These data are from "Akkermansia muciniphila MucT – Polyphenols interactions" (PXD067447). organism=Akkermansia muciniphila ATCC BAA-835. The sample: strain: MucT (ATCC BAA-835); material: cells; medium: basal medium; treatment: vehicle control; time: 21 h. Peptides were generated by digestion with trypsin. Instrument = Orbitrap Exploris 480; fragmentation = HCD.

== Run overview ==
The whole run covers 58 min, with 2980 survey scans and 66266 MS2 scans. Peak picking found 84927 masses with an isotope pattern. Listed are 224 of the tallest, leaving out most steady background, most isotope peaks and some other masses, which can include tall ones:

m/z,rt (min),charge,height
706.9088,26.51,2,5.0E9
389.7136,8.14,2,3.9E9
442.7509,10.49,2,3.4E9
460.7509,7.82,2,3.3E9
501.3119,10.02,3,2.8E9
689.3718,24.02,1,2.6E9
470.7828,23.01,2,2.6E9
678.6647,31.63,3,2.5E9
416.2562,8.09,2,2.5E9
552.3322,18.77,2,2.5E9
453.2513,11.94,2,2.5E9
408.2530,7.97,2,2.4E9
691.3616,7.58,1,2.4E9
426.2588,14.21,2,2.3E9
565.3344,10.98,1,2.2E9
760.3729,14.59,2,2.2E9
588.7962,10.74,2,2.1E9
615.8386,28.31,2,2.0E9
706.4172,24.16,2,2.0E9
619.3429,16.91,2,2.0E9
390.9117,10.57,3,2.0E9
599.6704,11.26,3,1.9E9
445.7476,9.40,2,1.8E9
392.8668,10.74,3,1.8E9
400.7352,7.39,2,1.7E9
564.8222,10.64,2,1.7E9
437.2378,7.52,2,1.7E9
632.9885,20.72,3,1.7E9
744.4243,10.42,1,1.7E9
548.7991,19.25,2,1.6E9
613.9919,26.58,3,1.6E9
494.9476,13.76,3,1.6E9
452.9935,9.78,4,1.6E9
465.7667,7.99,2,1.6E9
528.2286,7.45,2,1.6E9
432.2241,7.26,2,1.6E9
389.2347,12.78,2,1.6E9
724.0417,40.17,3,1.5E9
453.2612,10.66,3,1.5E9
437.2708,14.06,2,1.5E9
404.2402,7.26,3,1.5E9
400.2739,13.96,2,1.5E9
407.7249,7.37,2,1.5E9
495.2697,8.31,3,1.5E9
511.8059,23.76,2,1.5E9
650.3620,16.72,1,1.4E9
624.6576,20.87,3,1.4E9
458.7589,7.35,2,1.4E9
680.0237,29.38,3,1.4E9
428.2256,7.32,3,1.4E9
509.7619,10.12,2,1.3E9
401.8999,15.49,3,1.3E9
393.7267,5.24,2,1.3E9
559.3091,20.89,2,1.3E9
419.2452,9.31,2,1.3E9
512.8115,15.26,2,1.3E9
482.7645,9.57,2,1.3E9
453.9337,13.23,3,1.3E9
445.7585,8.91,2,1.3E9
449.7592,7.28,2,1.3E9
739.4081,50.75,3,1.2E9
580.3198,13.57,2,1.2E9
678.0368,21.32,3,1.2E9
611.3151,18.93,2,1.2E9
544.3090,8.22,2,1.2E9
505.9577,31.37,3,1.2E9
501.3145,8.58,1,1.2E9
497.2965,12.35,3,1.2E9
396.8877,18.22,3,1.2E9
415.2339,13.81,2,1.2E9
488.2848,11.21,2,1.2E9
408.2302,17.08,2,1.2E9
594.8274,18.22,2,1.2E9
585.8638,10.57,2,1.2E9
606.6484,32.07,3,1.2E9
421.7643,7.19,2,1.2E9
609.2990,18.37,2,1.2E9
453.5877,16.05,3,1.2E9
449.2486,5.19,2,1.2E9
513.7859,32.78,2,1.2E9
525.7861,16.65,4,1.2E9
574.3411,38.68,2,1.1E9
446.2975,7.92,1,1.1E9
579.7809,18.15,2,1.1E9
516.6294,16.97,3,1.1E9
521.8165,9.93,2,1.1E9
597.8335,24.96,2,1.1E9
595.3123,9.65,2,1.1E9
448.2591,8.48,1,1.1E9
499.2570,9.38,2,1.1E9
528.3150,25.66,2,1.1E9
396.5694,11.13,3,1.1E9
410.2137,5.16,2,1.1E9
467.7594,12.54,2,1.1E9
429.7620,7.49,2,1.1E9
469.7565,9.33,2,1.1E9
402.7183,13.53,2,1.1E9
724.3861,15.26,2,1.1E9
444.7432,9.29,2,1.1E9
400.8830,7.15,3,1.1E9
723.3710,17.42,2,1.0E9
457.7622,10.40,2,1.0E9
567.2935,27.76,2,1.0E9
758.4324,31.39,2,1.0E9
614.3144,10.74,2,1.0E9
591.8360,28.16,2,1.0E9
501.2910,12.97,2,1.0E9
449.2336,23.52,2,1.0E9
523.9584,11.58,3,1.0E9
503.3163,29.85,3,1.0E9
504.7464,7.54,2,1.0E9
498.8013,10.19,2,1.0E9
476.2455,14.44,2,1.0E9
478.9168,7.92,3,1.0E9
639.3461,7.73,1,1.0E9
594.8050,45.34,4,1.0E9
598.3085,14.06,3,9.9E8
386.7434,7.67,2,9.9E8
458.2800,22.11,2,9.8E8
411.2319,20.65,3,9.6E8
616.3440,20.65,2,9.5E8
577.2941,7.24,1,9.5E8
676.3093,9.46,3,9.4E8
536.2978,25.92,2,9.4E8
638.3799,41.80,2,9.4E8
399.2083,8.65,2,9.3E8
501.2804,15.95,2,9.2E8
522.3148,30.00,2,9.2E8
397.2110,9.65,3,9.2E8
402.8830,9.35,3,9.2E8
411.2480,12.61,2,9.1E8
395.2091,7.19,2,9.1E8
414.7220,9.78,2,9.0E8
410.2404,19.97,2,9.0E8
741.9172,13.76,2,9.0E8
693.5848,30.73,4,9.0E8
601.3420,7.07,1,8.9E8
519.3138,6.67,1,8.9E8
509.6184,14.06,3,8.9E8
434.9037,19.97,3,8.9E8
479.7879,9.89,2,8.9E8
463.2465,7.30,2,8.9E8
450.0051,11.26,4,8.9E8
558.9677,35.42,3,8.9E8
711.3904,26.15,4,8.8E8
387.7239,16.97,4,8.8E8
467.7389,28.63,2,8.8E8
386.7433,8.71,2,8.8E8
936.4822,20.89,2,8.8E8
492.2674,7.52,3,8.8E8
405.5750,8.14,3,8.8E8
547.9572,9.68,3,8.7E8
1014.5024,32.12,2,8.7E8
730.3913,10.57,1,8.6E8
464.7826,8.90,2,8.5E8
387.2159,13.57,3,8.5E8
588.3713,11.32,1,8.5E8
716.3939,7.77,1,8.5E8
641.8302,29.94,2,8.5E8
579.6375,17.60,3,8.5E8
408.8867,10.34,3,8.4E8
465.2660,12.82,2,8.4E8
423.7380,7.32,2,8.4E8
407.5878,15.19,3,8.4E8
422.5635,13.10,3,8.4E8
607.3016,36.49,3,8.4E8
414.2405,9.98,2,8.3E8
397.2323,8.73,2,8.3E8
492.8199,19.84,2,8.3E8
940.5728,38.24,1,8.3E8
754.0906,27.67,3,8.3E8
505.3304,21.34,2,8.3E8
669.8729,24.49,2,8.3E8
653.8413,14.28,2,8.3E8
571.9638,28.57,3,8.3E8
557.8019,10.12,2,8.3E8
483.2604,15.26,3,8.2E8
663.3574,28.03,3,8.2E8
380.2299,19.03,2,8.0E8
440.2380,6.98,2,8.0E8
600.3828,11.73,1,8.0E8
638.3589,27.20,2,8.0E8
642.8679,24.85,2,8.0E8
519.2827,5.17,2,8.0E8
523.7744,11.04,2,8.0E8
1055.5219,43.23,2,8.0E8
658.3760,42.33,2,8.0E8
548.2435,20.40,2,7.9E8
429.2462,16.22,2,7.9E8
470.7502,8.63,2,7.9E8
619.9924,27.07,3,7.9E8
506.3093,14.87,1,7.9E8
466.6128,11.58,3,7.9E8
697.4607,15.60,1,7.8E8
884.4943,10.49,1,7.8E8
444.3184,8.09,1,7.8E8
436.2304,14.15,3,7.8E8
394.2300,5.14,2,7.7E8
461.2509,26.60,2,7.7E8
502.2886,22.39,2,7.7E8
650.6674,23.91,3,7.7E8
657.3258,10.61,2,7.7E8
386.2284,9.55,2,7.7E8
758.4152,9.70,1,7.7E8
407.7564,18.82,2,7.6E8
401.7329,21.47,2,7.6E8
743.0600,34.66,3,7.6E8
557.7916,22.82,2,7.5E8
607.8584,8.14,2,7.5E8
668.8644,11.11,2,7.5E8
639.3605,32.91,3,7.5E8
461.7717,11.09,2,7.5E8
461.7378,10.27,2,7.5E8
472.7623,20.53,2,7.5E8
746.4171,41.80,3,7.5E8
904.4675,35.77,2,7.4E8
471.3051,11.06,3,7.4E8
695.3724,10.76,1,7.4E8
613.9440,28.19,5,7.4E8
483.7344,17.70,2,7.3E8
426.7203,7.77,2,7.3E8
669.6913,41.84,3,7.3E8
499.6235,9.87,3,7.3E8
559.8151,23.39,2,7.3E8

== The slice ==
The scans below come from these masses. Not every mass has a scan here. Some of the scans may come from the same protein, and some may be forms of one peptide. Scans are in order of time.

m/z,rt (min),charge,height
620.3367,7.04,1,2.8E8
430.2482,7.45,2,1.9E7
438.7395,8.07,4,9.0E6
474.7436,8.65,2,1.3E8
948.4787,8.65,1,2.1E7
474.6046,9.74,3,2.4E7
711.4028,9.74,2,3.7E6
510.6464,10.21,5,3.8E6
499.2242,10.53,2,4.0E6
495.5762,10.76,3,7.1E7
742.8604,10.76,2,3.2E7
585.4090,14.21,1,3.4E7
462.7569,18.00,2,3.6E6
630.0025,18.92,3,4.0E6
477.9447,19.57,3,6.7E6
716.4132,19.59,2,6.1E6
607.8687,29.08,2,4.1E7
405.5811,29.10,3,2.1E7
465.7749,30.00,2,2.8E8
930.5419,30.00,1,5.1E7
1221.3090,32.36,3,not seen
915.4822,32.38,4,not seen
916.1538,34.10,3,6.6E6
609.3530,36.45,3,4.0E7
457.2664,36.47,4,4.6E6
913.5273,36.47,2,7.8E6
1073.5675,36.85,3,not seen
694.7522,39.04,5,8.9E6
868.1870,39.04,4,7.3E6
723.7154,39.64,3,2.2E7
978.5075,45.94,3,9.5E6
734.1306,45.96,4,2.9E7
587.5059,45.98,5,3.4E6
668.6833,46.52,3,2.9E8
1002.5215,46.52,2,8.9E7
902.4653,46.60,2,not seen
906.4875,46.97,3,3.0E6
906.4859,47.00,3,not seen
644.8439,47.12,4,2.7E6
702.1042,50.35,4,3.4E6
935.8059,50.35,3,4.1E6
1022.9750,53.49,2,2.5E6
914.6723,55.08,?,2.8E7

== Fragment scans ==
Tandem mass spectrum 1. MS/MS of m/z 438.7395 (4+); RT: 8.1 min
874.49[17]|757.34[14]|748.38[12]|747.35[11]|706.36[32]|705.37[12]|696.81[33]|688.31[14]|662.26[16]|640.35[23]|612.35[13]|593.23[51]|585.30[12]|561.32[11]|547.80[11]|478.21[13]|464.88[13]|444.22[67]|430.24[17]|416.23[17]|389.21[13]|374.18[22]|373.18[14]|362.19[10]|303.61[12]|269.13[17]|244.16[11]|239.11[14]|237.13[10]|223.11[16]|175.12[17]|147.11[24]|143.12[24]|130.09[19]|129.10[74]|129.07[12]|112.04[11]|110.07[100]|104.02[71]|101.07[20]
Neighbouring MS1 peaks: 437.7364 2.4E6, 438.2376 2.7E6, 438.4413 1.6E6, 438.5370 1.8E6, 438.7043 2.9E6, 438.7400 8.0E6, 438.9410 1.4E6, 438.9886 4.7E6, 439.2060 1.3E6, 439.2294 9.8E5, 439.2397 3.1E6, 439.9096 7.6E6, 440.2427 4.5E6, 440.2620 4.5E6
Annotated peaks: y1 +K 147.11; y8 874.49; b3 +RES 373.18; b4 +A 444.22; b6 +PV 640.35; b7++ +H 389.21; b11++ 585.30; y1-H2O 129.10; y1-NH3 130.09; y10-H2O++ 547.80; a4 416.23; a6 612.35; imm(H) 110.07
Likeliest peptide: RESAPVHTPHGTVHVK
Assignment confidence: fairly high
Source protein: Pyridinium-3,5-bisthiocarboxylic acid mononucleotide nickel insertion protein (larC, B2ULM9)

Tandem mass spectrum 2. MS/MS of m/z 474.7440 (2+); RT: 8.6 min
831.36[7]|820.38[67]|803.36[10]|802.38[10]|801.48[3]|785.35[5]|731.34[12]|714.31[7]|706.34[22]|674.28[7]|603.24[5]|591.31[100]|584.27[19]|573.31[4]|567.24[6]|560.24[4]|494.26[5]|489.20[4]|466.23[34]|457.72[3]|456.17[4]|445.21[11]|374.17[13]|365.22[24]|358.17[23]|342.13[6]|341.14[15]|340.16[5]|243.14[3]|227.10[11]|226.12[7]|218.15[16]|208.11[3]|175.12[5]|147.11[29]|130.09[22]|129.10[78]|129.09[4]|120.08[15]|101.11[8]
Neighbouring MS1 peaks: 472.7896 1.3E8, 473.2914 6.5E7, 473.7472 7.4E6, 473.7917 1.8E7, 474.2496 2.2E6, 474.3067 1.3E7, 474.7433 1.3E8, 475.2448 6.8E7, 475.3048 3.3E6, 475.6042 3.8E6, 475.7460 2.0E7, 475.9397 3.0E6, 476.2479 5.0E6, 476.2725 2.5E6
Annotated peaks: y1 +K 147.11; y2 +A 218.15; y3 +F 365.22; y4 +E 494.26; y5 +P 591.31; y6 +D 706.34; y7 +N 820.38; b2 +KN 243.14; b3 +D 358.17; b5 +PE 584.27; b6 +F 731.34; b7 +A 802.38; y1-H2O 129.10; y1-NH3 130.09; y7-NH3 803.36; b2-NH3 226.12; b3-H2O 340.16; b3-NH3 341.14; b5-NH3 567.24; b6-NH3 714.31; b7-NH3 785.35; a1 101.11; prec-NH3++ 466.23; int. PE 227.10; int. PEF 374.17; int. PEFA 445.21; int. NDPE 456.17; int. DPEF 489.20; imm(F) 120.08
Likeliest peptide: KNDPEFAK
Assignment confidence: high
Source protein: Phosphoglycerate kinase (pgk, B2UKW8)

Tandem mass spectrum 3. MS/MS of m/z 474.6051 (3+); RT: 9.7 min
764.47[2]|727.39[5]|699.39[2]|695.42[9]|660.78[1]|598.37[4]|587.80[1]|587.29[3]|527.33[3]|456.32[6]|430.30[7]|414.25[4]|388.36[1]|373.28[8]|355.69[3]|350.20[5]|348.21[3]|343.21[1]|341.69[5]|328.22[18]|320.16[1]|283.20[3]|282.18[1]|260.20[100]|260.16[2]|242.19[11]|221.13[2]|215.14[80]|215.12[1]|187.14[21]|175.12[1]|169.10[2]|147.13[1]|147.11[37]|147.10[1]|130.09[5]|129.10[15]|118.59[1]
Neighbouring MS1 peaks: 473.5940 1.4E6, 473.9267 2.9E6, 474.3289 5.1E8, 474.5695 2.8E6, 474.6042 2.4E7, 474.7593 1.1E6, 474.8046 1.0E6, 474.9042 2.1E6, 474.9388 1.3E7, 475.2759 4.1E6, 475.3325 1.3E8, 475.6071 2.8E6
Annotated peaks: y1 +R 175.12; y3 +AP 343.21; y5 +IA 527.33; y6 +A 598.37; y7 +P 695.42; y7++ 348.21; b3 +RKE 414.25; b7 727.39; b6-NH3++ 320.16; b7-NH3++ 355.69; a7 699.39
Likeliest peptide: RKEGNAAPAIAAPR
Assignment confidence: fairly high
Source protein: Uncharacterized protein (Amuc_2123, B2UPQ4)

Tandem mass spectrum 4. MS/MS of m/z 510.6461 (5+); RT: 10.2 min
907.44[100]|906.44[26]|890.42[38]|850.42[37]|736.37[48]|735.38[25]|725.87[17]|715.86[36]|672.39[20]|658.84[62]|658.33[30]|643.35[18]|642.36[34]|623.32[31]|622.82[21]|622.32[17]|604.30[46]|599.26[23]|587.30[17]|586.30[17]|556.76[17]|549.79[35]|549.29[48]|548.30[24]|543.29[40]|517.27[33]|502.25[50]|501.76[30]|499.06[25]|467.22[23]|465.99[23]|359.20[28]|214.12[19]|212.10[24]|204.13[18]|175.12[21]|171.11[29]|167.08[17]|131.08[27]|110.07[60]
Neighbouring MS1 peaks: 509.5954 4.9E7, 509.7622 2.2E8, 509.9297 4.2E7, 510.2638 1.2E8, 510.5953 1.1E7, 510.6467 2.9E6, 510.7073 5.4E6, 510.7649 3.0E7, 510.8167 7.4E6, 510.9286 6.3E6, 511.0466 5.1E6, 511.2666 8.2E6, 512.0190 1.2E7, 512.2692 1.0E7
Annotated peaks: y1 +R 175.12; y4 +HHH 586.30; y10++ 556.76; b5 543.29; b6 +V 642.36; b11++ 622.32; a2 131.08; imm(H) 110.07
Likeliest peptide: GTRIDVLTEEEGHSGSSHAHHHR
Assignment confidence: fairly high
Source protein: Pyridinium-3,5-bisthiocarboxylic acid mononucleotide nickel insertion protein (larC, B2ULM9)

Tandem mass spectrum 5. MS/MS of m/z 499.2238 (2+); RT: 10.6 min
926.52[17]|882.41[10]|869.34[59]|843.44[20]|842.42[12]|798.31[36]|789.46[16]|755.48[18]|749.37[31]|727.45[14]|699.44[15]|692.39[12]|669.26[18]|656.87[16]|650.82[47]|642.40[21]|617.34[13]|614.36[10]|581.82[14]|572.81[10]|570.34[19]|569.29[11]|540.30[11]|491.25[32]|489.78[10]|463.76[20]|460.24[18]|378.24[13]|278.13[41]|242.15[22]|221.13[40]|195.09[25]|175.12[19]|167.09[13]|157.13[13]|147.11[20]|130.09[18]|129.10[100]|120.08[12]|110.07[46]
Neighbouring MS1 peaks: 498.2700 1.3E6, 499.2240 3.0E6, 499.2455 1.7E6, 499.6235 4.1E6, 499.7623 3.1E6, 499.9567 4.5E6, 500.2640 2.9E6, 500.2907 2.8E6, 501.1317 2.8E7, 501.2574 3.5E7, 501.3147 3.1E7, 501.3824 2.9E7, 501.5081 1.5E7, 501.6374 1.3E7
Annotated peaks: y1 +R 175.12; y2 +C 278.13; y5 +FED 669.26; y6 +E 798.31; y7 +A 869.34; imm(F) 120.08
Likeliest peptide: KAEFEDCR
Assignment confidence: high
Source protein: Pyridinium-3,5-bisthiocarboxylic acid mononucleotide nickel insertion protein (larC, B2ULM9)

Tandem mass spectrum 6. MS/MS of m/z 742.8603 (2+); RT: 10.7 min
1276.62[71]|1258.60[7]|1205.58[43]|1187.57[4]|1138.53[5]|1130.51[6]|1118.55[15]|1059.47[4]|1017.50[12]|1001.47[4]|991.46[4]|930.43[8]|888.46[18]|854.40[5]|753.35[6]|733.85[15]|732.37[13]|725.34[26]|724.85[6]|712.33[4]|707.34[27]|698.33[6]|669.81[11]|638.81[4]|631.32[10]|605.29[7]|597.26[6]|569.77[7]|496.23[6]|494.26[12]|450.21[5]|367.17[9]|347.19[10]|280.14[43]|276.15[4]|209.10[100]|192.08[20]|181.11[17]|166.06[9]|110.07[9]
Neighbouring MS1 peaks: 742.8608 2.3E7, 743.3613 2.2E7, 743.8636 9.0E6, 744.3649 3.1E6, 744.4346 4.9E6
Annotated peaks: y2 +EK 276.15; y3 +A 347.19; y4 +F 494.26; y5 +H 631.32; y6 +T 732.37; y8 +GV 888.46; y9 +E 1017.50; y10 +T 1118.55; y11 +S 1205.58; y12 +A 1276.62; y12++ 638.81; y13++ +H 707.34; b2 +AH 209.10; b3 +A 280.14; b4 +S 367.17; b6 +TE 597.26; b8 +GV 753.35; b9 +T 854.40; b10 +H 991.46; b10++ 496.23; b11 +F 1138.53; b11++ 569.77; b12++ +A 605.29; b13++ +E 669.81; y11-H2O 1187.57; y12-H2O 1258.60; y13-H2O++ 698.33; b5-H2O 450.21; a2 181.11; prec-H2O++ 733.85; imm(H) 110.07
Likeliest peptide: AHASTEGVTHFAEK
Assignment confidence: high
Source protein: Phosphoglycerate kinase (pgk, B2UKW8)

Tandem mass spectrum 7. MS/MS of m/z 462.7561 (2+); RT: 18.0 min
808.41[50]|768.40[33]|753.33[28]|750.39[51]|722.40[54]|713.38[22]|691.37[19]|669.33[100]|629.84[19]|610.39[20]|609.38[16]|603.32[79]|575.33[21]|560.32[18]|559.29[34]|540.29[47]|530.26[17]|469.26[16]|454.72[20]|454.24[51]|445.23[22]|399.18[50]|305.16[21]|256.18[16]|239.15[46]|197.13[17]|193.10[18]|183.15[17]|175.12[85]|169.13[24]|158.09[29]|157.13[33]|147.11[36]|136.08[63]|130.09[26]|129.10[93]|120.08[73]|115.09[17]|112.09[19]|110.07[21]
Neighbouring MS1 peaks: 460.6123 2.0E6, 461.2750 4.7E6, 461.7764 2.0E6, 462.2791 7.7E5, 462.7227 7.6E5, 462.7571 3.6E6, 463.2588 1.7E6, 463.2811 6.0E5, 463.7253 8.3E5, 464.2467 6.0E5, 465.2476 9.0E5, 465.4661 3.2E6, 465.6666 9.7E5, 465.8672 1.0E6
Annotated peaks: y1 +R 175.12; y3 +FF 469.26; y4 +A 540.29; y5 +E 669.33; b2 +VR 256.18; b5 +EAF 603.32; b6 +F 750.39; y1-NH3 158.09; y2-NH3 305.16; y6-NH3 808.41; b2-NH3 239.15; a5 575.33; a6 722.40; prec-NH3++ 454.24; imm(R-NH3) 112.09; imm(F) 120.08
Likeliest peptide: VREAFFR
Assignment confidence: high
Source protein: Pyridinium-3,5-bisthiocarboxylic acid mononucleotide nickel insertion protein (larC, B2ULM9)

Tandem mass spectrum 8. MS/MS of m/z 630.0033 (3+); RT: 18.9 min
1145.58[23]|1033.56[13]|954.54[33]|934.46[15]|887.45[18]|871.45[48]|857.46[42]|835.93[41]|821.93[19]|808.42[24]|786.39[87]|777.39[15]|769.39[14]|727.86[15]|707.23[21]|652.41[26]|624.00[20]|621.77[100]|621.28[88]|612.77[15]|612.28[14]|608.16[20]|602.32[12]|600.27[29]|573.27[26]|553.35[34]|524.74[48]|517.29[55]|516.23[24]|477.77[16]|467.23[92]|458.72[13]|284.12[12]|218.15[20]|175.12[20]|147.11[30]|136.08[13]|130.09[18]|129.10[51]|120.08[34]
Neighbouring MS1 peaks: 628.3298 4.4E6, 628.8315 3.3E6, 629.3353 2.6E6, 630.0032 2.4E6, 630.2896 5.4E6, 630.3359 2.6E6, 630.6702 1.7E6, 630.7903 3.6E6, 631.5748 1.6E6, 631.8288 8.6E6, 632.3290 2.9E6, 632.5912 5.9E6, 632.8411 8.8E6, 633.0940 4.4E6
Annotated peaks: y1 +K 147.11; y2 +A 218.15; y9 954.54; y9++ 477.77; b8 934.46; b14++ 786.39; b15++ +V 835.93; b16++ +A 871.45; y1-H2O 129.10; y1-NH3 130.09; b7-H2O 769.39; b14-H2O++ 777.39; prec-H2O+++ 624.00; imm(F) 120.08
Likeliest peptide: REEALSTFPGRTPEVAK
Assignment confidence: fairly high
Source protein: Uncharacterized protein (Amuc_2123, B2UPQ4)

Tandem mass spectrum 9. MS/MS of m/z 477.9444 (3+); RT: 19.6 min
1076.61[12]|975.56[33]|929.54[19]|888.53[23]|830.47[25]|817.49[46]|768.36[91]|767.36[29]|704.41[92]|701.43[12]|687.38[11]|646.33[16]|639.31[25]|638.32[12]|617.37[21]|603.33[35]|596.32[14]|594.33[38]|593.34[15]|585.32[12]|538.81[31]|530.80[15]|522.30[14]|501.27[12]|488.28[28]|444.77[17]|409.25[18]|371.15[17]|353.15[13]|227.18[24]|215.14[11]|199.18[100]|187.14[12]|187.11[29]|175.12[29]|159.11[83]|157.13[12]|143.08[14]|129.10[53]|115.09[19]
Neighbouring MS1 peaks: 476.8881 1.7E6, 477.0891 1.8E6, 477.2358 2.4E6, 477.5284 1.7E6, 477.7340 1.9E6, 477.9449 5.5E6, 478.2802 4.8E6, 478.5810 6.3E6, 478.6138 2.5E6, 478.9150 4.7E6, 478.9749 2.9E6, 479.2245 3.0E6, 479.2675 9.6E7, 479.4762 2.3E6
Annotated peaks: y1 +R 175.12; y5 617.37; y6 +S 704.41; y7 +L 817.49; y7++ 409.25; y8 +A 888.53; y8++ 444.77; y9 +S 975.56; y9++ 488.28; y10 +T 1076.61; y10++ 538.81; y11++ +E 603.33; b2 +LI 227.18; y6-NH3 687.38; y11-H2O++ 594.33; a2 199.18
Likeliest peptide: LIETSALSNTVKR
Assignment confidence: high
Source protein: Pyridinium-3,5-bisthiocarboxylic acid mononucleotide nickel insertion protein (larC, B2ULM9)

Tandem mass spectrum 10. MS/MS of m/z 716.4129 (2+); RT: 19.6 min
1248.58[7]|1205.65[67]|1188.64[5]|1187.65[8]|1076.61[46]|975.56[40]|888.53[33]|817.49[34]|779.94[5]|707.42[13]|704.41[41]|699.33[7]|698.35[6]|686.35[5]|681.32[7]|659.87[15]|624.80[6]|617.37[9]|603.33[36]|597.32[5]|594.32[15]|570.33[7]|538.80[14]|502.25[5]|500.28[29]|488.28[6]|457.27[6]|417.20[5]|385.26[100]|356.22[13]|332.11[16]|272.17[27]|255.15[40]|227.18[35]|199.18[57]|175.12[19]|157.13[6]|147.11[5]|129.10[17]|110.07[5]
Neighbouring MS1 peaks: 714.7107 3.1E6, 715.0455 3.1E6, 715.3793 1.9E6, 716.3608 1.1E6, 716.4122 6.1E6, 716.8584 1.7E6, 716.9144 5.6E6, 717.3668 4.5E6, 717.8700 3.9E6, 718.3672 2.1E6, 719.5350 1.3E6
The same neutral mass as scan 9, at another charge and at about the same time. Recurring here: that scan's y6, y7, y8, y9, y9++, y10, y10++ and y11++.
Annotated peaks: y1 +R 175.12; y5 617.37; y6 +S 704.41; y7 +L 817.49; y8 +A 888.53; y9 +S 975.56; y9++ 488.28; y10 +T 1076.61; y10++ 538.80; y11 +E 1205.65; y11++ 603.33; y12++ +I 659.87; b2 +LI 227.18; b3 +E 356.22; b4 +T 457.27; y3-NH3 385.26; y11-H2O 1187.65; y11-H2O++ 594.32; b6-H2O 597.32; a2 199.18
Likeliest peptide: LIETSALSNTVKR
Assignment confidence: high
Source protein: Pyridinium-3,5-bisthiocarboxylic acid mononucleotide nickel insertion protein (larC, B2ULM9)

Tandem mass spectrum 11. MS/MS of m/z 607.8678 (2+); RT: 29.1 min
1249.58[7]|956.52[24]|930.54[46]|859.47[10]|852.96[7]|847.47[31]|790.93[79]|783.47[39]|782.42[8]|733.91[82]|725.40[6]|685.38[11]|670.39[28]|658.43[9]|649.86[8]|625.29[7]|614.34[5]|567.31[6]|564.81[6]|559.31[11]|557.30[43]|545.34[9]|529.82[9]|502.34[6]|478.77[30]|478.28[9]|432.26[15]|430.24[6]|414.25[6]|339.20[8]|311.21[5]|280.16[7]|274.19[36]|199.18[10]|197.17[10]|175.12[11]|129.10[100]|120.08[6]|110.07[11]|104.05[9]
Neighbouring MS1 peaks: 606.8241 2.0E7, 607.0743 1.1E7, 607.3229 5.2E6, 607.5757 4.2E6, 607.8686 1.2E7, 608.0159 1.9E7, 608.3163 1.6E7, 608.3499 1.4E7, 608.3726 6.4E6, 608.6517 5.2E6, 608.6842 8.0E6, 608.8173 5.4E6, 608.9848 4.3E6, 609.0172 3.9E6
Annotated peaks: y1 +R 175.12; y2 +V 274.19; y5 +PAD 557.30; y6 +L 670.39; y7 +L 783.47; y8 +F 930.54; y9++ +K 529.82; b4 432.26; b5 +L 545.34; b6 +L 658.43; b4-H2O 414.25; a2 129.10; int. KFLL 502.34; imm(F) 120.08
Likeliest peptide: GVKFLLPADVR
Assignment confidence: high
Source protein: Phosphoglycerate kinase (pgk, B2UKW8)

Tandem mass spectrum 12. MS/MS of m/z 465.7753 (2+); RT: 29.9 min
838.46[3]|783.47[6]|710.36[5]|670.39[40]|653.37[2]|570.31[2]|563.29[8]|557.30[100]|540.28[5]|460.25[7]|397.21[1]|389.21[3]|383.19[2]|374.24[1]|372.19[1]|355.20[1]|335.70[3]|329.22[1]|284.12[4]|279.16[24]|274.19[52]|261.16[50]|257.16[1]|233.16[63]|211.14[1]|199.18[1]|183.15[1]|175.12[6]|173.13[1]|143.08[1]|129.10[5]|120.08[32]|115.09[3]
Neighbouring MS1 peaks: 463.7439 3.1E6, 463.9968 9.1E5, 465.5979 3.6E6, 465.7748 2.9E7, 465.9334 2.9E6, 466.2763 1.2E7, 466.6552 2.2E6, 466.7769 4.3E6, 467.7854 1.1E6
Relative to scan 11, the neutral mass is about 284.18 Da lighter. The peaks in common include scan 11's y1, y2, y5, y6 and y7. Shifted by that mass: that scan's b5 to 261.16 (b2 here), b6 to 374.24 (b3 here).
Annotated peaks: y1 +R 175.12; y2 +V 274.19; y3 +D 389.21; y4 +A 460.25; y5 +P 557.30; y5++ 279.16; y6 +L 670.39; y6++ 335.70; y7 +L 783.47; b2 +FL 261.16; b3 +L 374.24; y2-NH3 257.16; y3-NH3 372.19; y5-NH3 540.28; y6-NH3 653.37; a2 233.16; int. LP-CO 183.15; int. LP 211.14; int. PAD 284.12; int. PADV 383.19; int. LPAD 397.21; imm(F) 120.08
Likeliest peptide: FLLPADVR
Assignment confidence: high
Source protein: Phosphoglycerate kinase (pgk, B2UKW8)

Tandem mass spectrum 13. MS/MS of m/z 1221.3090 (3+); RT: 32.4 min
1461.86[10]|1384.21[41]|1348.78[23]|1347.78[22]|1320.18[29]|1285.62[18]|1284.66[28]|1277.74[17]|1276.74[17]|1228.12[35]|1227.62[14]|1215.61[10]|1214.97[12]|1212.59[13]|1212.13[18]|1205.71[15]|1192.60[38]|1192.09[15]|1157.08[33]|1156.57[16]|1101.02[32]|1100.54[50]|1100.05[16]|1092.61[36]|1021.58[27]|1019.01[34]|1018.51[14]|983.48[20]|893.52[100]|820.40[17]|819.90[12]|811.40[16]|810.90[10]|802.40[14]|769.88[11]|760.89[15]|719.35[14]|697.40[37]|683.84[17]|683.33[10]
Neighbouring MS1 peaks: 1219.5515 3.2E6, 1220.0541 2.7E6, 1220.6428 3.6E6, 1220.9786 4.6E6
Annotated peaks: y7 697.40; y9 +PV 893.52; y10 +Q 1021.58; y11 +A 1092.61; y12 +L 1205.71; y13 +A 1276.74; y14 +A 1347.78; y25++ 1212.13; b10 1100.54; b12++ +HE 683.84; b13++ +A 719.35; b14++ +T 769.88; b15++ +T 820.40; b19++ 983.48; b20++ +A 1019.01; b22++ +YI 1157.08; b23++ +A 1192.60; b24++ +A 1228.12; b25++ +L 1284.66; b26++ +A 1320.18; b27++ +Q 1384.21; b14-H2O++ 760.89; b15-H2O++ 811.40; prec-NH3+++ 1214.97; y13 isotope 1277.74; y14 isotope 1348.78
Likeliest peptide: HFRATLN[Deamidated]GTTHEATTPTGAAYIAALAQPVPSPLAGR with an M+2 precursor
Assignment confidence: fairly high
Source protein: Pyridinium-3,5-bisthiocarboxylic acid mononucleotide nickel insertion protein (larC, B2ULM9)

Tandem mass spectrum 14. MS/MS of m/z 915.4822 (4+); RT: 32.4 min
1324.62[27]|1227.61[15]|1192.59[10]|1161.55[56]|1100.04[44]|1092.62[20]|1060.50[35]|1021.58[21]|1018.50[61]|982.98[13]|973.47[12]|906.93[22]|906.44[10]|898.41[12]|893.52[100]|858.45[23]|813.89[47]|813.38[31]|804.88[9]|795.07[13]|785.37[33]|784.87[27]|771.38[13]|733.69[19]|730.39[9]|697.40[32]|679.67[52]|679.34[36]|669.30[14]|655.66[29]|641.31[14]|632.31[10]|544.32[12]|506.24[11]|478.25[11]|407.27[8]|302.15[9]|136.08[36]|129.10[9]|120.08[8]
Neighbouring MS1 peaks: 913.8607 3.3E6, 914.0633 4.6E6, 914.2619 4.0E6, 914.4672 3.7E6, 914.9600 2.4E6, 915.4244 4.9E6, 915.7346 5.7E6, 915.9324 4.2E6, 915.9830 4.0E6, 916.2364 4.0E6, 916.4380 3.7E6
Annotated peaks: y7 697.40; y9 +PV 893.52; y10 +Q 1021.58; y11 +A 1092.62; b19++ 982.98; b19+++ 655.66; b20++ +A 1018.50; b20+++ 679.34; b21++ +Y 1100.04; b21+++ 733.69; b22+++ +I 771.38; b23+++ +A 795.07; b24++ +A 1227.61; imm(F) 120.08; imm(Y) 136.08; b20+++ isotope 679.67
Likeliest peptide: HFRATLNGTTHEATTPTGAAYIAALAQPVPSPLAGR
Assignment confidence: fairly high
Source protein: Pyridinium-3,5-bisthiocarboxylic acid mononucleotide nickel insertion protein (larC, B2ULM9)
Probably mixed in: GFGPFYTSDGAGEHFLK (2+), giving y3 407.27; b5 506.24; y4 544.32; b6 669.30; y6 730.39; y8 858.45; y9 973.47; y10 1060.50; y11 1161.55; y12 1324.62

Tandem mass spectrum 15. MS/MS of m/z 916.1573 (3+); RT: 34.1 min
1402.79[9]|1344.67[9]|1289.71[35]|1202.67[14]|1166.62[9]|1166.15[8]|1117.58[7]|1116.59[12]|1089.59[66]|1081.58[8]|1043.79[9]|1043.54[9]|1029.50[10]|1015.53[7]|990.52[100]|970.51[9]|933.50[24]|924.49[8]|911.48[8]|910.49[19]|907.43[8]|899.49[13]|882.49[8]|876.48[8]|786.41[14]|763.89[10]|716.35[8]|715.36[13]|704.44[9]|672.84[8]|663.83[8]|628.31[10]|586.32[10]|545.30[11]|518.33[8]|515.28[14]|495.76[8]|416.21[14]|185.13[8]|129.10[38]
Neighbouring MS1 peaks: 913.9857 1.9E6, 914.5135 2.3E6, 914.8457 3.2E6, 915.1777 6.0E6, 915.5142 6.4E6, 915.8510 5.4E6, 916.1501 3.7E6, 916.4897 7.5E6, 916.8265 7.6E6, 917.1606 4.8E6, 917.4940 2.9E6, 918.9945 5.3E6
Annotated peaks: y5 518.33; y7 +SV 704.44; y9 +GD 876.48; y10 +G 933.50; y11 +G 990.52; y11++ 495.76; y12 +V 1089.59; y12++ 545.30; y13 +I 1202.67; y14 +S 1289.71; y15 +I 1402.79; y20++ 924.49; y24++ 1116.59; b4 416.21; b5 +V 515.28; b6 +A 586.32; b7 +E 715.36; b8 +A 786.41; b9 +L 899.49; b10 +A 970.51; b14 1344.67; b14++ 672.84; y1-H2O 129.10; b13-H2O++ 628.31; b14-H2O++ 663.83; b16-H2O++ 763.89; int. AL 185.13
Likeliest peptide: GTKEVAEALADSTAISIVGGGDSVTAAKK
Assignment confidence: high
Source protein: Phosphoglycerate kinase (pgk, B2UKW8)

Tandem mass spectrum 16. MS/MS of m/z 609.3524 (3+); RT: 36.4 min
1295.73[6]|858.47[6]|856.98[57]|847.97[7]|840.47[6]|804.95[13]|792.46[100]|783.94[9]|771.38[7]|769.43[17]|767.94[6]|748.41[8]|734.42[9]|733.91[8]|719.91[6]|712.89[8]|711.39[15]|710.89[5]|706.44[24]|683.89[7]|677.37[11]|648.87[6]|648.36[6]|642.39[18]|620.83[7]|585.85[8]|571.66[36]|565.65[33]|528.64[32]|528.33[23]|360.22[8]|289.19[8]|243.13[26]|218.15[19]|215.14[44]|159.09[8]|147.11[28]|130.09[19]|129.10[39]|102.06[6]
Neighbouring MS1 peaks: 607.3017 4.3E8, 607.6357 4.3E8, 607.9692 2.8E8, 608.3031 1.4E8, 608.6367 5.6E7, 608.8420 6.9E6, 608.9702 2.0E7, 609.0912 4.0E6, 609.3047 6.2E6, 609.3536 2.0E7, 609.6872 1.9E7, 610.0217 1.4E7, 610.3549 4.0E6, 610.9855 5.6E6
Annotated peaks: y1 +K 147.11; y2 +A 218.15; y3 +A 289.19; y4 +A 360.22; y10++ 528.33; y11++ +D 585.85; y12++ +L 642.39; y13++ +K 706.44; y15++ +GD 792.46; y15+++ 528.64; y16++ +E 856.98; y16+++ 571.66; b2 +IE 243.13; b7 771.38; b11++ 620.83; b12++ +I 677.37; b13++ +L 733.91; b14++ +A 769.43; b15++ +A 804.95; b16++ +A 840.47; y1-H2O 129.10; y1-NH3 130.09; y16-H2O++ 847.97; a2 215.14; imm(E) 102.06; b13++ isotope 734.42
Likeliest peptide: IEGDKLDLAREILAAAK
Assignment confidence: high
Source protein: Phosphoglycerate kinase (pgk, B2UKW8)

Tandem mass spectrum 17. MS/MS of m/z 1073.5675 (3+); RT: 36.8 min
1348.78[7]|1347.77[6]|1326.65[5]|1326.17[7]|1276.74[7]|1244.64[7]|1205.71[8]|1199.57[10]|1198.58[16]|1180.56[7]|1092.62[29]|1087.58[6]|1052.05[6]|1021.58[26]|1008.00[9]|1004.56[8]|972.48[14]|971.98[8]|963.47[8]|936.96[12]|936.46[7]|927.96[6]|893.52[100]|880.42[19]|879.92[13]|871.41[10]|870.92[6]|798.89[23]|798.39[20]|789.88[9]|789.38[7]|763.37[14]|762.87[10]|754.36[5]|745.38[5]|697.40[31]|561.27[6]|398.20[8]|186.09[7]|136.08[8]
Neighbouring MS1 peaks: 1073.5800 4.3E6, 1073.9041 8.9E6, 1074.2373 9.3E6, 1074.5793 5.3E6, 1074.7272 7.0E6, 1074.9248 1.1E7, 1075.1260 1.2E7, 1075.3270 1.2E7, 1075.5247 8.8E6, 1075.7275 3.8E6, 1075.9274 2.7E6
Compared with scan 14, this peptide measures about 440.22 Da lighter. Shared peaks include that scan's y7, y9, y10 and y11. Moved by the same mass, divided by the ion's charge: scan 14's b19++ to 762.87 (b16++ here), b20++ to 798.39 (b17++ here), b21++ to 879.92 (b18++ here).
Annotated peaks: y7 697.40; y9 +PV 893.52; y10 +Q 1021.58; y11 +A 1092.62; y12 +L 1205.71; y13 +A 1276.74; y14 +A 1347.77; b12 1198.58; b16++ 762.87; b17++ +A 798.39; b18++ +Y 879.92; b19++ +I 936.46; b20++ +A 971.98; y10-NH3 1004.56; b12-H2O 1180.56; b16-NH3++ 754.36; b17-H2O++ 789.38; b17-NH3++ 789.88; b18-H2O++ 870.92; b18-NH3++ 871.41; b19-NH3++ 927.96; b20-NH3++ 963.47; int. PTGAA 398.20; int. PTGAAY 561.27; imm(Y) 136.08; b16++ isotope 763.37; b17++ isotope 798.89; b18++ isotope 880.42; b19++ isotope 936.96; b20++ isotope 972.48; y14 isotope 1348.78
Likeliest peptide: ATLNGTTHEATTPTGAAYIAALAQPVPSPLAGR
Assignment confidence: fairly high
Source protein: Pyridinium-3,5-bisthiocarboxylic acid mononucleotide nickel insertion protein (larC, B2ULM9)

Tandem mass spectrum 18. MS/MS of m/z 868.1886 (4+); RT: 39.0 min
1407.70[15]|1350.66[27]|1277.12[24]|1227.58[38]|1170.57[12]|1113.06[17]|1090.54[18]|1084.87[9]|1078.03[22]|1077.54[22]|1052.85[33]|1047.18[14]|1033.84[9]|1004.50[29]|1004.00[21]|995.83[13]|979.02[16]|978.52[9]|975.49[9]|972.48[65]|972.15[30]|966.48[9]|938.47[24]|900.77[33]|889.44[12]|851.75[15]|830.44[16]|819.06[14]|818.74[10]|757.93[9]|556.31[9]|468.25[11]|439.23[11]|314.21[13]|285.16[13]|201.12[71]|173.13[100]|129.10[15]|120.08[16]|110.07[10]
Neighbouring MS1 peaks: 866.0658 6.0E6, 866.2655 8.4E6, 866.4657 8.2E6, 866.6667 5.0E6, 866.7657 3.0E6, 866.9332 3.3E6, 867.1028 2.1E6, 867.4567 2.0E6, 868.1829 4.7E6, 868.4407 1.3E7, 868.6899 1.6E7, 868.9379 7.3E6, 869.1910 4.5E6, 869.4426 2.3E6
Annotated peaks: y16++ 889.44; y18++ +TA 975.49; y19++ +G 1004.00; y20++ +F 1077.54; y21++ +A 1113.06; y22++ +D 1170.57; y23++ +N 1227.58; y24++ +V 1277.12; y24+++ 851.75; y25++ +F 1350.66; y25+++ 900.77; y26+++ +L 938.47; y27+++ +T 972.15; y28+++ +A 995.83; y29+++ +N 1033.84; y30+++ +G 1052.85; y31+++ +L 1090.54; b2 +SL 201.12; b3 +L 314.21; b6 +GNA 556.31; y1-H2O 129.10; y18-H2O++ 966.48; b5-NH3 468.25; a2 173.13; int. LGN 285.16; imm(H) 110.07; imm(F) 120.08; y27+++ isotope 972.48; y19++ isotope 1004.50
Likeliest peptide: SLLGNATLFVNDAFGTAHRAHASTEGVTHFAEK
Assignment confidence: fairly high
Source protein: Phosphoglycerate kinase (pgk, B2UKW8)

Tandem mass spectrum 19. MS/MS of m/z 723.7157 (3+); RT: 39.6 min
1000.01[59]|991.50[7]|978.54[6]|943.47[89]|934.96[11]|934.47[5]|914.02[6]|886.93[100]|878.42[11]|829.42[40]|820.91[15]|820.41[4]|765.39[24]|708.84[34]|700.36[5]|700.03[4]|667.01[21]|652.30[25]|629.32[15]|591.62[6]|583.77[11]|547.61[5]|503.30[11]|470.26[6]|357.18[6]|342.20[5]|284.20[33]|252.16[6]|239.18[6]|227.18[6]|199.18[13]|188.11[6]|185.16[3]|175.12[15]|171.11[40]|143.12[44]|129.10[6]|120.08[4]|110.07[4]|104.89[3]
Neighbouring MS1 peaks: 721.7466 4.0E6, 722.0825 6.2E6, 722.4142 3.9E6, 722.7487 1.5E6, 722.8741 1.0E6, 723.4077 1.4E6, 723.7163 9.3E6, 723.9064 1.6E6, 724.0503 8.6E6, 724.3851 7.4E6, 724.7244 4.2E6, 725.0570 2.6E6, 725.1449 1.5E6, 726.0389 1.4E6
Annotated peaks: y1 +R 175.12; y4 +ATR 503.30; y4++ 252.16; y10++ 583.77; y11++ +H 652.30; y12++ +L 708.84; y13++ +L 765.39; y14++ +Q 829.42; y15++ +D 886.93; y16++ +I 943.47; y16+++ 629.32; y17++ +I 1000.01; y17+++ 667.01; y18+++ +V 700.03; b2 +AV 171.11; b3 +I 284.20; y14-H2O++ 820.41; y14-NH3++ 820.91; y15-NH3++ 878.42; y16-H2O++ 934.47; y16-NH3++ 934.96; y17-NH3++ 991.50; a2 143.12; int. II-CO 199.18; int. II 227.18; int. IID 342.20; int. IDQ 357.18; int. IIDQ 470.26; imm(H) 110.07
Likeliest peptide: AVIIDQLLHSGWMSDATRR
Assignment confidence: high
Source protein: Uncharacterized protein (Amuc_2123, B2UPQ4)

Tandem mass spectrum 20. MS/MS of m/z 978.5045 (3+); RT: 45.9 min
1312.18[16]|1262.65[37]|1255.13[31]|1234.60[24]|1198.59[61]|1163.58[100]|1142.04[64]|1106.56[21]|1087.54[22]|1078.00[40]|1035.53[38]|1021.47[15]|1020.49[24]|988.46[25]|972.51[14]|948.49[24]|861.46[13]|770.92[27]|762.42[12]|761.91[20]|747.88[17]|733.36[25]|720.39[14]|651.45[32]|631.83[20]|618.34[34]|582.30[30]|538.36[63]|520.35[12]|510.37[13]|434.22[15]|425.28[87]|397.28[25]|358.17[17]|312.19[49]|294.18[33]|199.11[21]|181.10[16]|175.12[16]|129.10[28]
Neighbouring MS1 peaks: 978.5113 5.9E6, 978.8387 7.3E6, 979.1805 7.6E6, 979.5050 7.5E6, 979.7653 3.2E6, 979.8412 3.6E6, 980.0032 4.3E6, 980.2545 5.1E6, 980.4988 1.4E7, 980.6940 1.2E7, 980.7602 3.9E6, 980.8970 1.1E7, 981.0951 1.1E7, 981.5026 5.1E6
Annotated peaks: y1 +R 175.12; y9 988.46; y10 +V 1087.54; y11 +F 1234.60; b3 +KND 358.17
Likeliest peptide: KNDPEFAKSLLGNATLFVNDAFGTAHR
Assignment confidence: low
Source protein: Phosphoglycerate kinase (pgk, B2UKW8), if the peptide is right

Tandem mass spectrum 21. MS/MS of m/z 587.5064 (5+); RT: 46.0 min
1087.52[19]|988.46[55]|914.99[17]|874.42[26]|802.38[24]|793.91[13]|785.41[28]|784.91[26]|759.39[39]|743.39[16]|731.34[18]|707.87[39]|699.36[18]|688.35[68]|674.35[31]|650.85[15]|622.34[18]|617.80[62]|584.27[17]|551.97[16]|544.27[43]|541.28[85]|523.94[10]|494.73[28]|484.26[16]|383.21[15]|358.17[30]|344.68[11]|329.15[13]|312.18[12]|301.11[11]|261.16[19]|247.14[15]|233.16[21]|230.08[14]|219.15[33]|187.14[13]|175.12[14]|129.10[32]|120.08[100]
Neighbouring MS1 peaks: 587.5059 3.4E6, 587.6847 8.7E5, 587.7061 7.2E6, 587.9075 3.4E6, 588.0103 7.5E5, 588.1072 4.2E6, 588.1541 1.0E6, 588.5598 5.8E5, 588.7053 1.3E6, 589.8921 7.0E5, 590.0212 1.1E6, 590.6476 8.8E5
Relative to scan 2, the neutral mass is about 1985.02 Da heavier. The peaks in common include scan 2's b3, b5, b6 and b7.
Annotated peaks: y1 +R 175.12; y2 +H 312.18; y3 +A 383.21; y4 +T 484.26; y5 +G 541.28; y6 +F 688.35; y6++ 344.68; y7 +A 759.39; y8 +D 874.42; y9 +N 988.46; y9++ 494.73; y10 +V 1087.52; y10++ 544.27; y11++ +F 617.80; y12++ +L 674.35; b3 +KND 358.17; b5 +PE 584.27; b6 +F 731.34; b7 +A 802.38; b11++ 622.34; b12++ +G 650.85; b13++ +N 707.87; b14++ +A 743.39; b15++ +T 793.91; b13-NH3++ 699.36; b15-H2O++ 784.91; b15-NH3++ 785.41; b17-H2O++ 914.99; int. FV-CO 219.15; int. ND 230.08; int. LF-CO 233.16; int. FV 247.14; int. LF 261.16; int. NDA 301.11; int. VND 329.15; imm(F) 120.08
Likeliest peptide: KNDPEFAKSLLGNATLFVNDAFGTAHR
Assignment confidence: high
Source protein: Phosphoglycerate kinase (pgk, B2UKW8)

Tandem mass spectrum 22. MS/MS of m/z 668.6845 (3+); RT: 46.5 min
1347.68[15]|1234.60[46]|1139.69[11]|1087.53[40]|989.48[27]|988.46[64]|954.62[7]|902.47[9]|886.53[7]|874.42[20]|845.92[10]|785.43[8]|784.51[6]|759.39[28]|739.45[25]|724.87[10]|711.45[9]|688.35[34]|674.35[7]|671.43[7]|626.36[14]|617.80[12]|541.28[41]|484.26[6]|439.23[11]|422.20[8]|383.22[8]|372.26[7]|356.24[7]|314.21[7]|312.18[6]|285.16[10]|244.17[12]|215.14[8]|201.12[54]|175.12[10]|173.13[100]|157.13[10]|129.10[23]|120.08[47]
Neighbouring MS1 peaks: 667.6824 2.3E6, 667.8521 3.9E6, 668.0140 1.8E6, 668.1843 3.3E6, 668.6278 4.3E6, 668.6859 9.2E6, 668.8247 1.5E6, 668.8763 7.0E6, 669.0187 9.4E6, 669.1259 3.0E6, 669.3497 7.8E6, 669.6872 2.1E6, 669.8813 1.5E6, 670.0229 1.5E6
Against scan 21, this peptide measures about 929.46 Da lighter. Shared peaks include scan 21's y5, y6, y7, y8, y9, y10, y11++ and y12++.
Annotated peaks: y1 +R 175.12; y2 +H 312.18; y3 +A 383.22; y4 +T 484.26; y5 +G 541.28; y6 +F 688.35; y7 +A 759.39; y8 +D 874.42; y9 +N 988.46; y10 +V 1087.53; y11 +F 1234.60; y11++ 617.80; y12 +L 1347.68; y12++ 674.35; y13++ +T 724.87; y16++ +GNA 845.92; y17++ +L 902.47; b2 +SL 201.12; b3 +L 314.21; a2 173.13; int. TL 215.14; int. LGN 285.16; imm(F) 120.08
Likeliest peptide: SLLGNATLFVNDAFGTAHR
Assignment confidence: high
Source protein: Phosphoglycerate kinase (pgk, B2UKW8)

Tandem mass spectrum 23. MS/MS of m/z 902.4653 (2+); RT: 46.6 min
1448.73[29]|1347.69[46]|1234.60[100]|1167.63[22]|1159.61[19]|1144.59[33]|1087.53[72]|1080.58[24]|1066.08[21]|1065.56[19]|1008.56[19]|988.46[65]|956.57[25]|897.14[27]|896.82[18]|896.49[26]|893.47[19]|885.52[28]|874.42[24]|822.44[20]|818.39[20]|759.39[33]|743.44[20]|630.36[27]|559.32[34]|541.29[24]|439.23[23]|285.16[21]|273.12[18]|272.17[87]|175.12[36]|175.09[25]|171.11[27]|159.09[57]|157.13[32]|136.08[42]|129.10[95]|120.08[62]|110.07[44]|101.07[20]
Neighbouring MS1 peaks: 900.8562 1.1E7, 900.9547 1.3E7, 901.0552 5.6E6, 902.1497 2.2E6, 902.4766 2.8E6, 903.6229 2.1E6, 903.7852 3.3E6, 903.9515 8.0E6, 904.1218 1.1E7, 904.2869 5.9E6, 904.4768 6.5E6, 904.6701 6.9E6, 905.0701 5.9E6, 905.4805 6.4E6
Against scan 22, this peptide measures about 200.12 Da lighter. Shared peaks include scan 22's y1, y5, y7, y8, y9, y10, y11 and y12.
Annotated peaks: y1 +R 175.12; y5 541.29; y7 +AF 759.39; y8 +D 874.42; y9 +N 988.46; y10 +V 1087.53; y11 +F 1234.60; y12 +L 1347.69; y13 +T 1448.73; b2 +LG 171.11; b3 +N 285.16; b5-H2O 439.23; imm(H) 110.07; imm(F) 120.08
Likeliest peptide: LGNATLFVNDAFGTAHR
Assignment confidence: high
Source protein: Phosphoglycerate kinase (pgk, B2UKW8)

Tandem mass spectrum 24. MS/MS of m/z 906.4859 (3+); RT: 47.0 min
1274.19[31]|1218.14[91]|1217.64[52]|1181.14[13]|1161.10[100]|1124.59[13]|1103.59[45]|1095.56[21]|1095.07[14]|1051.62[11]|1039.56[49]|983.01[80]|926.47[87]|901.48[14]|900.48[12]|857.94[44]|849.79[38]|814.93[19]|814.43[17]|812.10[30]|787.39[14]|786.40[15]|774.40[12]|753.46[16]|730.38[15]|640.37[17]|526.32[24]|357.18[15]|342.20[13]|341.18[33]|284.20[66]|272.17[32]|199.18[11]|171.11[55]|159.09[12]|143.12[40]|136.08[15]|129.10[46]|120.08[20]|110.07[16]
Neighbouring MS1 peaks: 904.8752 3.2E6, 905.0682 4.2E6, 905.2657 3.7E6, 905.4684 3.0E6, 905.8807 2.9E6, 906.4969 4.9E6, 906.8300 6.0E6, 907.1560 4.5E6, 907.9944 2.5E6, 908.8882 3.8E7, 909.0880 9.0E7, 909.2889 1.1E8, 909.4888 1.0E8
Compared with scan 19, this peptide measures about 548.31 Da heavier. The peaks in common include scan 19's b2 and b3. Moved by the same mass, divided by the ion's charge: scan 19's y4++ to 526.32 (y9++ here), y10++ to 857.94 (y15++ here), y11++ to 926.47 (y16++ here), y12++ to 983.01 (y17++ here), y13++ to 1039.56 (y18++ here).
Annotated peaks: y3 +PPQ 341.18; y9++ 526.32; y14++ 814.43; y15++ +S 857.94; y16++ +H 926.47; y17++ +L 983.01; y18++ +L 1039.56; y19++ +Q 1103.59; y20++ +D 1161.10; y21++ +I 1217.64; y21+++ 812.10; y22++ +I 1274.19; y22+++ 849.79; b2 +AV 171.11; b3 +I 284.20; b6 +IDQ 640.37; b7 +L 753.46; y19-NH3++ 1095.07; a2 143.12; prec-H2O+++ 900.48; int. IID 342.20; int. IDQ 357.18; imm(H) 110.07; imm(W) 159.09; y14++ isotope 814.93; y21++ isotope 1218.14
Likeliest peptide: AVIIDQLLHSGWMSDATRRLLPPQ
Assignment confidence: fairly high
Source protein: Uncharacterized protein (Amuc_2123, B2UPQ4)

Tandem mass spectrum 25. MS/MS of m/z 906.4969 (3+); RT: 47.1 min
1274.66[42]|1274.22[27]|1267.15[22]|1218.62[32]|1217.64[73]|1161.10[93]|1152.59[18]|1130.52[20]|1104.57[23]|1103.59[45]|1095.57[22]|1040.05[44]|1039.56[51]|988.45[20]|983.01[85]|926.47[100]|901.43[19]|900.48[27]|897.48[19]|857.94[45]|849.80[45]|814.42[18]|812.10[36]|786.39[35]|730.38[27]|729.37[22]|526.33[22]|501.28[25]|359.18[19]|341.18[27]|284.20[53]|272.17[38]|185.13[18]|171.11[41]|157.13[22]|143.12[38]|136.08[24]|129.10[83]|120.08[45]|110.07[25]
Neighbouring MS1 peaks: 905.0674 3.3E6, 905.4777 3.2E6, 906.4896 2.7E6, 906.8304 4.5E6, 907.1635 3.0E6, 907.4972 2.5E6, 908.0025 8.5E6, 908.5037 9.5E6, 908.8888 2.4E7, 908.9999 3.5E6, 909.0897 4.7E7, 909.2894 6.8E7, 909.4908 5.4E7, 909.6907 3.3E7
The same precursor as scan 24 and at about the same time. The peaks in common include that scan's y15++, y16++, y17++, y18++, y19++, y20++, y21++ and y22+++.
Annotated peaks: y3 +PPQ 341.18; y9++ 526.33; y14++ 814.42; y15++ +S 857.94; y16++ +H 926.47; y17++ +L 983.01; y18++ +L 1039.56; y19++ +Q 1103.59; y20++ +D 1161.10; y21++ +I 1217.64; y22+++ +I 849.80; b2 +AV 171.11; b3 +I 284.20; y20-NH3++ 1152.59; a2 143.12; prec-H2O+++ 900.48; imm(H) 110.07
Likeliest peptide: AVIIDQLLHSGWMSDATRRLLPPQ
Assignment confidence: fairly high
Source protein: Uncharacterized protein (Amuc_2123, B2UPQ4)

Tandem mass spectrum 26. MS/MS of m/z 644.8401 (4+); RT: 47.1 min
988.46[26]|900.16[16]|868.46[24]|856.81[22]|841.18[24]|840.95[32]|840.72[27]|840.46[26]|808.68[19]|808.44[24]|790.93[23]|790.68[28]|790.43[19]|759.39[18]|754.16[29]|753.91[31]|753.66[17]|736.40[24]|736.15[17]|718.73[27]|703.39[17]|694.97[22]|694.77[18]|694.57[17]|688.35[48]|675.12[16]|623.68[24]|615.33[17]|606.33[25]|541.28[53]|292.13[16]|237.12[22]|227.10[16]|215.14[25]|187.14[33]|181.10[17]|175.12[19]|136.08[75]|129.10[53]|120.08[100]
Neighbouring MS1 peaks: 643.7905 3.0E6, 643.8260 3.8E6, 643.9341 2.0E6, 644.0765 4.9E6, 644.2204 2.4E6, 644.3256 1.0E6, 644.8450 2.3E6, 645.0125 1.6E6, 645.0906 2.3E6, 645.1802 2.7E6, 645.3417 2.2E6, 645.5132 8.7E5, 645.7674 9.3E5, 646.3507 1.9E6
Against scan 21, the neutral mass is about 357.16 Da lighter. Recurring here: scan 21's y1, y5, y6, y7 and y9. Moved by the same mass, divided by the ion's charge: that scan's b5 to 227.10 (b2 here), b15++ to 615.33 (b12++ here).
Annotated peaks: y1 +R 175.12; y5 541.28; y5+++ 181.10; y6 +F 688.35; y7 +A 759.39; y9 +ND 988.46; b2 +PE 227.10; b12++ 615.33; b12-H2O++ 606.33; b14-H2O++ 736.40; imm(F) 120.08
Likeliest peptide: PEFAKSLLGNATLFVNDAFGTAHR
Assignment confidence: fairly high
Source protein: Phosphoglycerate kinase (pgk, B2UKW8)

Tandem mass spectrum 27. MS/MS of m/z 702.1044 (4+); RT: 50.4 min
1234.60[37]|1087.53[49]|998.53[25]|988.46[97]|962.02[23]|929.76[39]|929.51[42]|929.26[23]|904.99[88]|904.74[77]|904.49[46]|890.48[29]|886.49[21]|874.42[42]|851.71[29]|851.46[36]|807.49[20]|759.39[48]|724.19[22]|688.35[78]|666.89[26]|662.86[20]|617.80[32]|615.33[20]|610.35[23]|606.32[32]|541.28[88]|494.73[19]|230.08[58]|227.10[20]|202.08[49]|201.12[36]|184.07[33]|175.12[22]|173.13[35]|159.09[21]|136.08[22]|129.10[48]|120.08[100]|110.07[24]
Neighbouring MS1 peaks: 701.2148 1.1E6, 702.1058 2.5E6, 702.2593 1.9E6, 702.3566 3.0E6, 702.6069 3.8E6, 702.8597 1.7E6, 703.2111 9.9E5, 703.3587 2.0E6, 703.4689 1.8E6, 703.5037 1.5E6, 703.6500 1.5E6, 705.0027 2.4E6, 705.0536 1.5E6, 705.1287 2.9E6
Relative to scan 21, the neutral mass is about 128.11 Da lighter. Recurring here: scan 21's y5, y6, y7, y8, y9, y9++, y10 and y11++.
Annotated peaks: y1 +R 175.12; y5 541.28; y6 +F 688.35; y7 +A 759.39; y8 +D 874.42; y9 +N 988.46; y9++ 494.73; y10 +V 1087.53; y11 +F 1234.60; y11++ 617.80; b2 +ND 230.08; a2 202.08; int. SL-CO 173.13; int. SL 201.12; int. PE 227.10; imm(H) 110.07; imm(F) 120.08
Likeliest peptide: NDPEFAKSLLGNATLFVNDAFGTAHR
Assignment confidence: fairly high
Source protein: Phosphoglycerate kinase (pgk, B2UKW8)

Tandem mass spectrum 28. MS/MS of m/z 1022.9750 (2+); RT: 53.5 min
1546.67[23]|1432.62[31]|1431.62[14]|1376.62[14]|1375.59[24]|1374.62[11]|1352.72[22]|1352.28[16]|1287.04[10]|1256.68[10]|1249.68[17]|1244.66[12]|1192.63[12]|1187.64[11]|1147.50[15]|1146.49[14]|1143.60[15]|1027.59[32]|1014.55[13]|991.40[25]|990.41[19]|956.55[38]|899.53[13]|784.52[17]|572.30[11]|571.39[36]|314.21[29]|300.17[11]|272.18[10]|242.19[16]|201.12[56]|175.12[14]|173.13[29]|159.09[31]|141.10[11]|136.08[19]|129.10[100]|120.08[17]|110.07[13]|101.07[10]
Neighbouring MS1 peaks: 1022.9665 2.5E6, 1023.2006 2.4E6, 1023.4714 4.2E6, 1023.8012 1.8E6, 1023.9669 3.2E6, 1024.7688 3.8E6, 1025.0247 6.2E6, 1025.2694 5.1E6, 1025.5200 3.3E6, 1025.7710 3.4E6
Annotated peaks: y8 990.41; y10 +GV 1146.49; y13 +GPM 1431.62; b2 +TV 201.12; b3 +L 314.21; y1-H2O 129.10; a2 173.13; imm(F) 120.08; imm(W) 159.09; y10 isotope 1147.50
Likeliest peptide: TVLWNGPMGVFEMDCFAK
Assignment confidence: fairly high
Source protein: Phosphoglycerate kinase (pgk, B2UKW8)

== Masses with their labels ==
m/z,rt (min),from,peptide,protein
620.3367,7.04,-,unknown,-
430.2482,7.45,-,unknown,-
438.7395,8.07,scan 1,RESAPVHTPHGTVHVK,larC
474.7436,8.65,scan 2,KNDPEFAK,pgk
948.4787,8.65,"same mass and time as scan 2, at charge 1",KNDPEFAK,pgk
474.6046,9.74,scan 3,RKEGNAAPAIAAPR,Uncharacterized protein (B2UPQ4)
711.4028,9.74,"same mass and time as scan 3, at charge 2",RKEGNAAPAIAAPR,Uncharacterized protein (B2UPQ4)
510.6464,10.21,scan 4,GTRIDVLTEEEGHSGSSHAHHHR,larC
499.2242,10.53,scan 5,KAEFEDCR,larC
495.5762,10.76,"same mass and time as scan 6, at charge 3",AHASTEGVTHFAEK,pgk
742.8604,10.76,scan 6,AHASTEGVTHFAEK,pgk
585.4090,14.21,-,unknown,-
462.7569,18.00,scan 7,VREAFFR,larC
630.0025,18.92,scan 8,REEALSTFPGRTPEVAK,Uncharacterized protein (B2UPQ4)
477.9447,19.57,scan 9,LIETSALSNTVKR,larC
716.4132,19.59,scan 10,LIETSALSNTVKR,larC
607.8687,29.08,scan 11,GVKFLLPADVR,pgk
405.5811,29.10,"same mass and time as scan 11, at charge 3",GVKFLLPADVR,pgk
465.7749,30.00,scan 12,FLLPADVR,pgk
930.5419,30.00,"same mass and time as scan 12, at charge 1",FLLPADVR,pgk
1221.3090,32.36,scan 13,HFRATLN[Deamidated]GTTHEATTPTGAAYIAALAQPVPSPLAGR with an M+2 precursor,larC
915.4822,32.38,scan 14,HFRATLNGTTHEATTPTGAAYIAALAQPVPSPLAGR,larC
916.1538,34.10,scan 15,GTKEVAEALADSTAISIVGGGDSVTAAKK,pgk
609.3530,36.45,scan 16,IEGDKLDLAREILAAAK,pgk
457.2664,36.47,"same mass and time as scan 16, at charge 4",IEGDKLDLAREILAAAK,pgk
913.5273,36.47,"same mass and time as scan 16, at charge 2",IEGDKLDLAREILAAAK,pgk
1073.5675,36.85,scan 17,ATLNGTTHEATTPTGAAYIAALAQPVPSPLAGR,larC
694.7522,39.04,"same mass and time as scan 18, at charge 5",SLLGNATLFVNDAFGTAHRAHASTEGVTHFAEK,pgk
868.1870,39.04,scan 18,SLLGNATLFVNDAFGTAHRAHASTEGVTHFAEK,pgk
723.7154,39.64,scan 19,AVIIDQLLHSGWMSDATRR,Uncharacterized protein (B2UPQ4)
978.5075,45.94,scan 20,KNDPEFAKSLLGNATLFVNDAFGTAHR (uncertain),"pgk, if the peptide is right"
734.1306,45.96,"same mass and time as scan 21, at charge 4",KNDPEFAKSLLGNATLFVNDAFGTAHR,pgk
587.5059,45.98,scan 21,KNDPEFAKSLLGNATLFVNDAFGTAHR,pgk
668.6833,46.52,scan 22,SLLGNATLFVNDAFGTAHR,pgk
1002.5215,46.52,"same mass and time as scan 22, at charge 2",SLLGNATLFVNDAFGTAHR,pgk
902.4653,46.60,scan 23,LGNATLFVNDAFGTAHR,pgk
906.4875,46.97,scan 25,AVIIDQLLHSGWMSDATRRLLPPQ,Uncharacterized protein (B2UPQ4)
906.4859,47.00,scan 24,AVIIDQLLHSGWMSDATRRLLPPQ,Uncharacterized protein (B2UPQ4)
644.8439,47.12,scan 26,PEFAKSLLGNATLFVNDAFGTAHR,pgk
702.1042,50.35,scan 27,NDPEFAKSLLGNATLFVNDAFGTAHR,pgk
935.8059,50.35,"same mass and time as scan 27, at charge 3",NDPEFAKSLLGNATLFVNDAFGTAHR,pgk
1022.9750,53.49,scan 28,TVLWNGPMGVFEMDCFAK,pgk
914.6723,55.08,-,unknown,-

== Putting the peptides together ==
- Scans 1, 4, 5, 7, 9, 10, 13, 14 and 17: 7 peptides of Pyridinium-3,5-bisthiocarboxylic acid mononucleotide nickel insertion protein (larC, B2ULM9). These scans cover residues 58-80, 88-100, 185-220, 315-321, 340-355 and 367-374 of its 406 residues.
- Scans 2, 6, 11, 12, 15, 16, 18, 21, 22, 23, 26, 27 and 28: 13 peptides of Phosphoglycerate kinase (pgk, B2UKW8). These scans cover residues 125-165, 239-255, 258-268 and 317-363 of its 403 residues. Scan 20 may belong here too.
- Scans 3, 8, 19, 24 and 25: 4 peptides of Uncharacterized protein (Amuc_2123, B2UPQ4). These scans cover residues 94-110, 172-185 and 493-516 of its 516 residues.